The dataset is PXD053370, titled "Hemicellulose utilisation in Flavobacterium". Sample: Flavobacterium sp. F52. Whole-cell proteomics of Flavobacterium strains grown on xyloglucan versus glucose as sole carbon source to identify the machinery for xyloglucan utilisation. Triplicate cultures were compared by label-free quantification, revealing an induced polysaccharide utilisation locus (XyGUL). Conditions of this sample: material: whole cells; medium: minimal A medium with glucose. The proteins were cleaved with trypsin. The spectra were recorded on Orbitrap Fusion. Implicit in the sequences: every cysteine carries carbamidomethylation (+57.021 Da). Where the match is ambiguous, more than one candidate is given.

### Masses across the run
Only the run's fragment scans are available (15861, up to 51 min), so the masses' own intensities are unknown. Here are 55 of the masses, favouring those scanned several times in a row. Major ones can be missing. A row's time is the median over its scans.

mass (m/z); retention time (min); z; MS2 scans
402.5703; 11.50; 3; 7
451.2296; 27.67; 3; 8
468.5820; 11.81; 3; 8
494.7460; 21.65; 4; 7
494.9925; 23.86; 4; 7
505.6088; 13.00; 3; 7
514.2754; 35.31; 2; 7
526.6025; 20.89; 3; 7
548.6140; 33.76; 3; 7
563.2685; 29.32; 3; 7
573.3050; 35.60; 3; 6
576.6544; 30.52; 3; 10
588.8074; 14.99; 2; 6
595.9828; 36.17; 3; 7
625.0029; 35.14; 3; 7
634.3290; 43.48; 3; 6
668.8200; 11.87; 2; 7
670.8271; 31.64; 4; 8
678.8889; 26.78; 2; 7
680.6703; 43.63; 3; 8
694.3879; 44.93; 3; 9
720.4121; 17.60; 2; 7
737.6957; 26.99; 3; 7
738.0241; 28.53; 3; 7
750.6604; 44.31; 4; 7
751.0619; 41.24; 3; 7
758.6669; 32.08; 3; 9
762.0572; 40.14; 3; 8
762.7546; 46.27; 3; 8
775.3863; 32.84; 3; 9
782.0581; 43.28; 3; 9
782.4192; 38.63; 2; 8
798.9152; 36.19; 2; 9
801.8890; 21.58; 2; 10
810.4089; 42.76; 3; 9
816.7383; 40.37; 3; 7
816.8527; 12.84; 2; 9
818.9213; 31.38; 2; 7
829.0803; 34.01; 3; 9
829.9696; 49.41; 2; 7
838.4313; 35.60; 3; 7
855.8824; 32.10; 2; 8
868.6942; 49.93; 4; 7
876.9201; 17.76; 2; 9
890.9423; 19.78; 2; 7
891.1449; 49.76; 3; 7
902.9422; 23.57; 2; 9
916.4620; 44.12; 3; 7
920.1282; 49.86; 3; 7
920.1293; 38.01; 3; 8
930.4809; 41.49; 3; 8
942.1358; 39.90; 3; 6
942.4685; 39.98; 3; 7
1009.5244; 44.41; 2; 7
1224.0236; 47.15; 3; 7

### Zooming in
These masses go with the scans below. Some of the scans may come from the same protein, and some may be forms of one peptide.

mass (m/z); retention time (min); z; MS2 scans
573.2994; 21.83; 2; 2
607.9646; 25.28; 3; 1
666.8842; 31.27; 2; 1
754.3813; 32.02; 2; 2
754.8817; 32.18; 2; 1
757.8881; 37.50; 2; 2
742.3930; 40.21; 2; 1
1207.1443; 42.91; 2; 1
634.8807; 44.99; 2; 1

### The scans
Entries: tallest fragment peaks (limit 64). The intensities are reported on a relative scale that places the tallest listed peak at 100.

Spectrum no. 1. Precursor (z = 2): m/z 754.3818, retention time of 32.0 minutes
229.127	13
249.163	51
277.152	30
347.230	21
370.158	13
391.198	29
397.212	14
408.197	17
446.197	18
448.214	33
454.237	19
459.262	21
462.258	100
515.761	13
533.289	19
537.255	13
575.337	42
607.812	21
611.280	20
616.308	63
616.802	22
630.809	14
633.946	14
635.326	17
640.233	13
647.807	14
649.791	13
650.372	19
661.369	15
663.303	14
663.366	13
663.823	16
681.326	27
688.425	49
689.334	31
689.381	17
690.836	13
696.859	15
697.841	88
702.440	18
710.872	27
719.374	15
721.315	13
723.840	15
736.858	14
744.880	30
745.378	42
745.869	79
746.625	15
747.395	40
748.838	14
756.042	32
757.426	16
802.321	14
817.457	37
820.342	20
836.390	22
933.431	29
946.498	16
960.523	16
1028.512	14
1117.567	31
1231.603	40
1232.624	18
Call: LYNGDQELIDLSK
Reliability: possible, 50%
Alternatives: LYNGDQELIDISK - possible, 50%
These differ only by I and L, which have the same mass.
Protein: a variant or close relative of Bifunctional aconitate hydratase 2/2-methylisocitrate dehydratase (NU08_1187, A0A444W1I3, Flavobacterium anhuiense)
Peak identities (first sequence): 249.163 = a2 | 277.152 = b2 | 347.230 = y3 | 391.198 = b3 | 448.214 = b4 | 462.258 = y4 | 575.337 = y5 | 616.308 = y11(2+) | 688.425 = y6 | 689.334 = y12-17(2+) | 697.841 = y12(2+) | 745.378 = precursor-18(2+) | 745.869 = precursor-17(2+) | 802.321 = b7-18 | 817.457 = y7 | 820.342 = b7 | 933.431 = b8 | 1028.512 = b9-18 | 1117.567 = y10 | 1231.603 = y11

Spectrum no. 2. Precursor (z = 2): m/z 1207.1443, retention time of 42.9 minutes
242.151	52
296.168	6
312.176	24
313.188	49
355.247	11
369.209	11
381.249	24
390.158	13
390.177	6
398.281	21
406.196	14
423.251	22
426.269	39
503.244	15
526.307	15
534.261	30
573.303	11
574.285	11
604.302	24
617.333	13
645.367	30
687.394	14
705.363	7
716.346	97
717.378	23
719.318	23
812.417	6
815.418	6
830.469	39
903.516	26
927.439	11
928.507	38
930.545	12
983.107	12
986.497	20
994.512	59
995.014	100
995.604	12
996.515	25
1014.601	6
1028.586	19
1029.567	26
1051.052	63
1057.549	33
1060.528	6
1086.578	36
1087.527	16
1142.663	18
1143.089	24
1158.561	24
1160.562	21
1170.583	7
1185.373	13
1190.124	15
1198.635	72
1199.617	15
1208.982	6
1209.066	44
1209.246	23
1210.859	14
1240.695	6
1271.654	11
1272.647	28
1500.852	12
Call: IQALPYEITLITNNLPSGYHR
Reliability: confident, 99%
Protein: Argininosuccinate lyase (argH, A0AAC9D488, Flavobacterium anhuiense)
Peak identities: 242.151 = b2 | 312.176 = y2 | 313.188 = b3 | 406.196 = internal YEI | 426.269 = b4 | 716.346 = y6 | 717.378 = internal PYEITL | 812.417 = y7-17 | 815.418 = b7 | 928.507 = b8 | 994.512 = y17(2+) | 995.014 = y17(2+) iso1 | 1029.567 = b9 | 1051.052 = y18(2+) | 1086.578 = y19(2+) | 1142.663 = b10 | 1158.561 = y10 | 1198.635 = precursor-17(2+) | 1271.654 = y11

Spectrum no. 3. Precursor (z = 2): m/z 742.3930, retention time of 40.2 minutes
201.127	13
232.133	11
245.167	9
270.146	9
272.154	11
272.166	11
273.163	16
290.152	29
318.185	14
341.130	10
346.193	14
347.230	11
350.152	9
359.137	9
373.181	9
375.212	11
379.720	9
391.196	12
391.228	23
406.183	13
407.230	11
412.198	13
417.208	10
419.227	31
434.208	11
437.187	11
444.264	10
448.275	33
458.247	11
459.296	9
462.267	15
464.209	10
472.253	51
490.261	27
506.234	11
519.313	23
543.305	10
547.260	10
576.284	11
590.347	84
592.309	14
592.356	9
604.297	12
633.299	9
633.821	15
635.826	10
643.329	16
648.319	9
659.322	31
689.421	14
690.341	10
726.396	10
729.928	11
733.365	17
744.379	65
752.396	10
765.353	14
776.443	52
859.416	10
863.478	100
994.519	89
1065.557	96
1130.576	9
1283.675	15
Call: TVAFAMTSVAGTLSK
Reliability: confident, 98%
Protein: Argininosuccinate lyase (argH, A0AAC9D488, Flavobacterium anhuiense)
Peak identities: 201.127 = b2 | 272.166 = b3 | 347.230 = y3 | 350.152 = internal FAM | 419.227 = b4 | 448.275 = y4 | 462.267 = a5 | 472.253 = b5-18 | 490.261 = b5 | 633.821 = y13-17(2+) | 863.478 = y9 | 994.519 = y10 | 1065.557 = y11 | 1283.675 = y13

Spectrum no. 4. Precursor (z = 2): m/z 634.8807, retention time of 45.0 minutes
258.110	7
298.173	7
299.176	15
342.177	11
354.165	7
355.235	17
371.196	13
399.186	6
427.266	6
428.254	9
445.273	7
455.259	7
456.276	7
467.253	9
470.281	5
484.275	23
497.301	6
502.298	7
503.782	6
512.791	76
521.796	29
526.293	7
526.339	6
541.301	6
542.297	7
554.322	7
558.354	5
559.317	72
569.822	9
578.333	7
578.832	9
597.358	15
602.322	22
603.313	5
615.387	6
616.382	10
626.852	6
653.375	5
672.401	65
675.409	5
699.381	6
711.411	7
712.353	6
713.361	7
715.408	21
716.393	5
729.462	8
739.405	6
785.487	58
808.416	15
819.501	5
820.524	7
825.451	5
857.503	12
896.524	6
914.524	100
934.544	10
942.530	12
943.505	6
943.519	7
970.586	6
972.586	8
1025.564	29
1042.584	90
Call: IIQELLNNALK
Reliability: confident, 99%
Protein: histidine kinase (degS_1, A0AAC9D1U2, Flavobacterium anhuiense)
Peak identities: 258.110 = internal QE | 342.177 = internal LNN | 355.235 = b3 | 427.266 = y4-18 | 445.273 = y4 | 455.259 = internal LLNN | 456.276 = a4 | 467.253 = b4-17 | 484.275 = b4 | 512.791 = y9-18(2+) | 521.796 = y9(2+) | 559.317 = y5 | 569.822 = y10-17(2+) | 578.333 = y10(2+) | 578.832 = y10(2+) iso1 | 597.358 = b5 | 672.401 = y6 | 785.487 = y7 | 896.524 = y8-18 | 914.524 = y8 | 1025.564 = y9-17 | 1042.584 = y9

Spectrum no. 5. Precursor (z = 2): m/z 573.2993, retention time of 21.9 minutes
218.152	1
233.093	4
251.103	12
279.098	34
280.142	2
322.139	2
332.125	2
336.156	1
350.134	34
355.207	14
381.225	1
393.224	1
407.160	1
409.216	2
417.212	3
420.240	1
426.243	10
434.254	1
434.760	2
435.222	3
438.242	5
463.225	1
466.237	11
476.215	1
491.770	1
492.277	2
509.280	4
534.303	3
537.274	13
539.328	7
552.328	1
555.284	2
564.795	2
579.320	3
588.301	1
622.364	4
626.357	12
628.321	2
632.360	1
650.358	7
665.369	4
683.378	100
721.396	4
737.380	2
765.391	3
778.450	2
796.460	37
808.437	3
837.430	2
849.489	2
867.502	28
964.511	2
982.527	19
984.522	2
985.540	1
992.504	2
Call: YDALGSIAHAK
Reliability: confident, 99%
Protein: Argininosuccinate lyase (argH, A0AAC9D488, Flavobacterium anhuiense)
Peak identities: 218.152 = y2 | 251.103 = a2 | 279.098 = b2 | 322.139 = a3 | 332.125 = b3-18 | 350.134 = b3 | 355.207 = y3 | 393.224 = internal IAHA | 409.216 = y4-17 | 426.243 = y4 | 434.254 = y9(2+) | 435.222 = a4 | 463.225 = b4 | 491.770 = y10(2+) | 539.328 = y5 | 564.795 = precursor-17(2+) | 626.357 = y6 | 665.369 = y7-18 | 683.378 = y7 | 778.450 = y8-18 | 796.460 = y8 | 849.489 = y9-18 | 867.502 = y9 | 964.511 = y10-18 | 982.527 = y10

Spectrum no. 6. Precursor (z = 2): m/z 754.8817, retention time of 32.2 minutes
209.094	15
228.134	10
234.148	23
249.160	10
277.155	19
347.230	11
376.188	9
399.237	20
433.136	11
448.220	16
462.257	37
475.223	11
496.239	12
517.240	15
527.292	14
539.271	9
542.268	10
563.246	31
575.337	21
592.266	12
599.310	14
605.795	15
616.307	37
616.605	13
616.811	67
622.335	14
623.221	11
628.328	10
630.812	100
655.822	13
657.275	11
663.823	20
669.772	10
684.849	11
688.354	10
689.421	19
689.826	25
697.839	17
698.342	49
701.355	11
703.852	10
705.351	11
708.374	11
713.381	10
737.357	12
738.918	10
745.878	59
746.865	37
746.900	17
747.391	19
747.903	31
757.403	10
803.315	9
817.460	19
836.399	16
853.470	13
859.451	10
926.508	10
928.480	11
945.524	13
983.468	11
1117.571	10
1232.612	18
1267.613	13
Call: LYNGDQELIDISK picked at isotope +1
Reliability: possible, 45%
Alternatives: LYDGDQELIDLSK - possible, 40%; anything else - unlikely, 15%
Another sequence also explains some of the peaks.
Protein: a variant or close relative of Bifunctional aconitate hydratase 2/2-methylisocitrate dehydratase (NU08_1187, A0A444W1I3, Flavobacterium anhuiense), if the peptide is right
Peak identities (first sequence): 234.148 = y2 | 249.160 = a2 | 277.155 = b2 | 347.230 = y3 | 448.220 = b4 | 462.257 = y4 | 563.246 = b5 | 575.337 = y5 | 616.307 = y11(2+) | 616.811 = y11(2+) iso1 | 697.839 = y12(2+) | 698.342 = y12(2+) iso1 | 745.878 = precursor-17(2+) | 803.315 = b7-17 | 817.460 = y7 | 945.524 = y8 | 1117.571 = y10
Apparently also in the isolation window: NKGVQFMLDAVCK (2+, m/z 755.38): 399.237 = b4 | 527.292 = b5 | 836.399 = y7 | 983.468 = y8 | 1267.613 = y11

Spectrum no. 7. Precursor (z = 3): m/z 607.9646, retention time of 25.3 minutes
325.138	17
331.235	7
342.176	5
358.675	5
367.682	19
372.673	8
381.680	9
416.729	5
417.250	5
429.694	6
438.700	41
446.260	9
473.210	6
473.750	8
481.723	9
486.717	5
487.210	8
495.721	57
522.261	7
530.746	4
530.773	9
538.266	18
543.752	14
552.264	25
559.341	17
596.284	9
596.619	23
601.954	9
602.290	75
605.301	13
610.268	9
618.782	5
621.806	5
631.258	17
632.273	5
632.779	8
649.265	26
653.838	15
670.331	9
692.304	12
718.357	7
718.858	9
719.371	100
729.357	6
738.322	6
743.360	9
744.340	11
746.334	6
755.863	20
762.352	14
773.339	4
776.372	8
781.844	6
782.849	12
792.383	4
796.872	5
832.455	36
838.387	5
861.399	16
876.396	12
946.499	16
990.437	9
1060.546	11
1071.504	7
Call: HTHEGSINNLCLDAIK
Reliability: confident, 99%
Protein: Argininosuccinate lyase (argH, A0AAC9D488, Flavobacterium anhuiense)
Peak identities: 325.138 = b6(2+) | 331.235 = y3 | 342.176 = internal INN | 372.673 = b7-18(2+) | 381.680 = b7(2+) | 416.729 = y7(2+) | 429.694 = b8-18(2+) | 438.700 = b8(2+) | 446.260 = y4 | 473.750 = y8(2+) | 486.717 = b9-18(2+) | 487.210 = b4-18 | 495.721 = b9(2+) | 522.261 = y9-17(2+) | 530.773 = y9(2+) | 543.752 = b10-17(2+) | 552.264 = b10(2+) | 559.341 = y5 | 601.954 = precursor-18(3+) | 602.290 = precursor-17(3+) | 631.258 = b6-18 | 632.273 = b11(2+) | 632.779 = b11(2+) iso1 | 649.265 = b6 | 719.371 = y6 | 744.340 = b7-18 | 746.334 = b13(2+) | 762.352 = b7 | 773.339 = b14-17(2+) | 781.844 = b14(2+) | 792.383 = y14(2+) | 832.455 = y7 | 838.387 = b15(2+) | 876.396 = b8 | 946.499 = y8 | 990.437 = b9 | 1060.546 = y9

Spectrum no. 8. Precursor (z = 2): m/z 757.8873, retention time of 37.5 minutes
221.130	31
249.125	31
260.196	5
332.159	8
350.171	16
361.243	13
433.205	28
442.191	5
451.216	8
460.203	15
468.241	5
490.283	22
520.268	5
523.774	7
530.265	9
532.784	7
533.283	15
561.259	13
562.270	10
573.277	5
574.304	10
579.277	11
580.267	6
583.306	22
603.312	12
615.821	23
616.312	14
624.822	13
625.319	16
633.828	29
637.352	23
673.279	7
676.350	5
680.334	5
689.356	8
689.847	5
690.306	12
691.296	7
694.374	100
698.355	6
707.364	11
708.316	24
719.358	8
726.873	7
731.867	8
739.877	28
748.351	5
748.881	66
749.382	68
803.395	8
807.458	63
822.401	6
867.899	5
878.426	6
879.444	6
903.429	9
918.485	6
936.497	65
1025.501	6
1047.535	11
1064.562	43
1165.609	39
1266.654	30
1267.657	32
Call: TFTTQELGFETLK
Reliability: confident, 99%
Protein: Argininosuccinate lyase (argH, A0AAC9D488, Flavobacterium anhuiense)
Peak identities: 221.130 = a2 | 249.125 = b2 | 260.196 = y2 | 332.159 = b3-18 | 350.171 = b3 | 361.243 = y3 | 433.205 = b4-18 | 451.216 = b4 | 460.203 = internal TTQE | 490.283 = y4 | 523.774 = y9-18(2+) | 532.784 = y9(2+) | 561.259 = b5-18 | 574.304 = y10-18(2+) | 579.277 = b5 | 583.306 = y10(2+) | 624.822 = y11-18(2+) | 625.319 = y11-17(2+) | 633.828 = y11(2+) | 637.352 = y5 | 690.306 = b6-18 | 691.296 = b6-17 | 694.374 = y6 | 698.355 = y12-18(2+) | 707.364 = y12(2+) | 708.316 = b6 | 748.881 = precursor-18(2+) | 749.382 = precursor-17(2+) | 803.395 = b7-18 | 807.458 = y7 | 878.426 = b8 | 918.485 = y8-18 | 936.497 = y8 | 1025.501 = b9 | 1047.535 = y9-17 | 1064.562 = y9 | 1165.609 = y10 | 1266.654 = y11 | 1267.657 = y11 iso1

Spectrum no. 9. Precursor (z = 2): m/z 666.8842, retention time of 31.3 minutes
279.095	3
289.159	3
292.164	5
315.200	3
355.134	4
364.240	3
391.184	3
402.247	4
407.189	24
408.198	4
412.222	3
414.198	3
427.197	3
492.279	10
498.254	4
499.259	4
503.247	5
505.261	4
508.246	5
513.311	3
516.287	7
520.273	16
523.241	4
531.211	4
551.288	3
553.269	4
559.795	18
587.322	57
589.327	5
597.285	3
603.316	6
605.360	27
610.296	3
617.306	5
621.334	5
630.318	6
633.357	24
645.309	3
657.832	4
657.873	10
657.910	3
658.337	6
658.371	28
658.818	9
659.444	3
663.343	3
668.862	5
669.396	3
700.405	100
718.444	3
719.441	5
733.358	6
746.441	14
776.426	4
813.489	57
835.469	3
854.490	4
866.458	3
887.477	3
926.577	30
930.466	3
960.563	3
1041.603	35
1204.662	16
Call: KYDLIIANINR
Reliability: confident, 99%
Protein: Ribosomal protein L11 methyltransferase (prmA, A0AA94JN91, Flavobacterium columnare)
Peak identities: 279.095 = internal YD | 289.159 = y2 | 292.164 = b2 | 402.247 = y3 | 407.189 = b3 | 492.279 = a4 | 499.259 = y4-17 | 503.247 = b4-17 | 505.261 = internal YDLI | 516.287 = y4 | 520.273 = b4 | 587.322 = y5 | 605.360 = a5 | 633.357 = b5 | 657.873 = precursor-18(2+) | 658.371 = precursor-17(2+) | 700.405 = y6 | 718.444 = a6 | 746.441 = b6 | 813.489 = y7 | 926.577 = y8 | 1041.603 = y9 | 1204.662 = y10

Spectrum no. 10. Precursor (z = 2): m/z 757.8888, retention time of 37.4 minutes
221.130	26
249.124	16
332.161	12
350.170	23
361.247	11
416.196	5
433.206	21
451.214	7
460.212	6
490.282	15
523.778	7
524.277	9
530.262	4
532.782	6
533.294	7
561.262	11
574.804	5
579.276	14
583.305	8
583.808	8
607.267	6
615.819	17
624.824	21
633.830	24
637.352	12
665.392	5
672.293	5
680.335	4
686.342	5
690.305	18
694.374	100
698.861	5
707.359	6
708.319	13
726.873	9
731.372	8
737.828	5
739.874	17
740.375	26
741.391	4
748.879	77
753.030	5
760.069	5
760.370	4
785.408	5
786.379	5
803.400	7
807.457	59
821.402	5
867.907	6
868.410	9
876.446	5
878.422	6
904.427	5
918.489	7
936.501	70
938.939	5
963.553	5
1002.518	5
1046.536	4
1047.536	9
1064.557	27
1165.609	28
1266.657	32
The same precursor as scan 8 and at about the same time. Recurring here: scan 8's y8, y9, y9(2+), y10, y10(2+), y11, y11(2+) and y12(2+).
Call: TFTTQELGFETLK
Reliability: confident, 99%
Protein: Argininosuccinate lyase (argH, A0AAC9D488, Flavobacterium anhuiense)
Peak identities: 221.130 = a2 | 249.124 = b2 | 332.161 = b3-18 | 350.170 = b3 | 361.247 = y3 | 433.206 = b4-18 | 451.214 = b4 | 490.282 = y4 | 523.778 = y9-18(2+) | 524.277 = y9-18(2+) iso1 | 532.782 = y9(2+) | 561.262 = b5-18 | 579.276 = b5 | 583.305 = y10(2+) | 583.808 = y10(2+) iso1 | 624.824 = y11-18(2+) | 633.830 = y11(2+) | 637.352 = y5 | 690.305 = b6-18 | 694.374 = y6 | 707.359 = y12(2+) | 708.319 = b6 | 748.879 = precursor-18(2+) | 803.400 = b7-18 | 807.457 = y7 | 821.402 = b7 | 878.422 = b8 | 918.489 = y8-18 | 936.501 = y8 | 1046.536 = y9-18 | 1047.536 = y9-17 | 1064.557 = y9 | 1165.609 = y10 | 1266.657 = y11

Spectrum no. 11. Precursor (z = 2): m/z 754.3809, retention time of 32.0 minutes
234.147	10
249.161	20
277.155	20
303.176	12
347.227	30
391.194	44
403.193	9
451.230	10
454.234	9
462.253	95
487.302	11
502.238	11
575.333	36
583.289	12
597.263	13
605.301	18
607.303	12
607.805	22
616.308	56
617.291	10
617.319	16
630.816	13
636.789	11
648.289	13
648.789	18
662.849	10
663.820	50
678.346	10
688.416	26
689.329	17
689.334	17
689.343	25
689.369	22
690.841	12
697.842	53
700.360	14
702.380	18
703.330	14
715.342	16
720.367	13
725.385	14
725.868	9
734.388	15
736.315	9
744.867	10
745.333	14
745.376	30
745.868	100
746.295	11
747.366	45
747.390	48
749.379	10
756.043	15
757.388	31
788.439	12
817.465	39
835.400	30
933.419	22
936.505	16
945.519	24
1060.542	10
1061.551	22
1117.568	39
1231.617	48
Call: LYNGDQELIDLSK
Reliability: possible, 50%
Alternatives: LYNGDQELIDISK - possible, 50%
These differ only by I and L, which have the same mass.
Protein: a variant or close relative of Bifunctional aconitate hydratase 2/2-methylisocitrate dehydratase (NU08_1187, A0A444W1I3, Flavobacterium anhuiense)
Peak identities (first sequence): 234.147 = y2 | 249.161 = a2 | 277.155 = b2 | 347.227 = y3 | 391.194 = b3 | 462.253 = y4 | 575.333 = y5 | 607.303 = y11-18(2+) | 607.805 = y11-17(2+) | 616.308 = y11(2+) | 688.416 = y6 | 689.329 = y12-17(2+) | 697.842 = y12(2+) | 745.376 = precursor-18(2+) | 745.868 = precursor-17(2+) | 817.465 = y7 | 933.419 = b8 | 945.519 = y8 | 1060.542 = y9 | 1117.568 = y10 | 1231.617 = y11

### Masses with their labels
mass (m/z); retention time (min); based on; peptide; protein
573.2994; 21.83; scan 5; YDALGSIAHAK; argH
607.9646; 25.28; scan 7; HTHEGSINNLCLDAIK; argH
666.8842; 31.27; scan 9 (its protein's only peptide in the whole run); KYDLIIANINR; prmA (rests on one peptide)
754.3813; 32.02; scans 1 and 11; LYNGDQELIDLSK (I or L uncertain); a variant or close relative of Bifunctional aconitate hydratase 2/2-methylisocitrate dehydratase (A0A444W1I3)
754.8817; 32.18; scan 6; LYNGDQELIDISK picked at isotope +1 (only a guess); a variant or close relative of Bifunctional aconitate hydratase 2/2-methylisocitrate dehydratase (A0A444W1I3), if the peptide is right
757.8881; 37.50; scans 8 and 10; TFTTQELGFETLK; argH
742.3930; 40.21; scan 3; TVAFAMTSVAGTLSK; argH
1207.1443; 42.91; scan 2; IQALPYEITLITNNLPSGYHR; argH
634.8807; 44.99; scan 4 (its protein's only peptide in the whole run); IIQELLNNALK; histidine kinase (A0AAC9D1U2) (rests on one peptide)

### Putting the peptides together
- Scans 2, 3, 5, 7, 8 and 10: 5 peptides of Argininosuccinate lyase (argH, A0AAC9D488, Flavobacterium anhuiense). These scans cover residues 32-42, 209-221, 237-251, 299-319 and 404-419 of its 426 residues.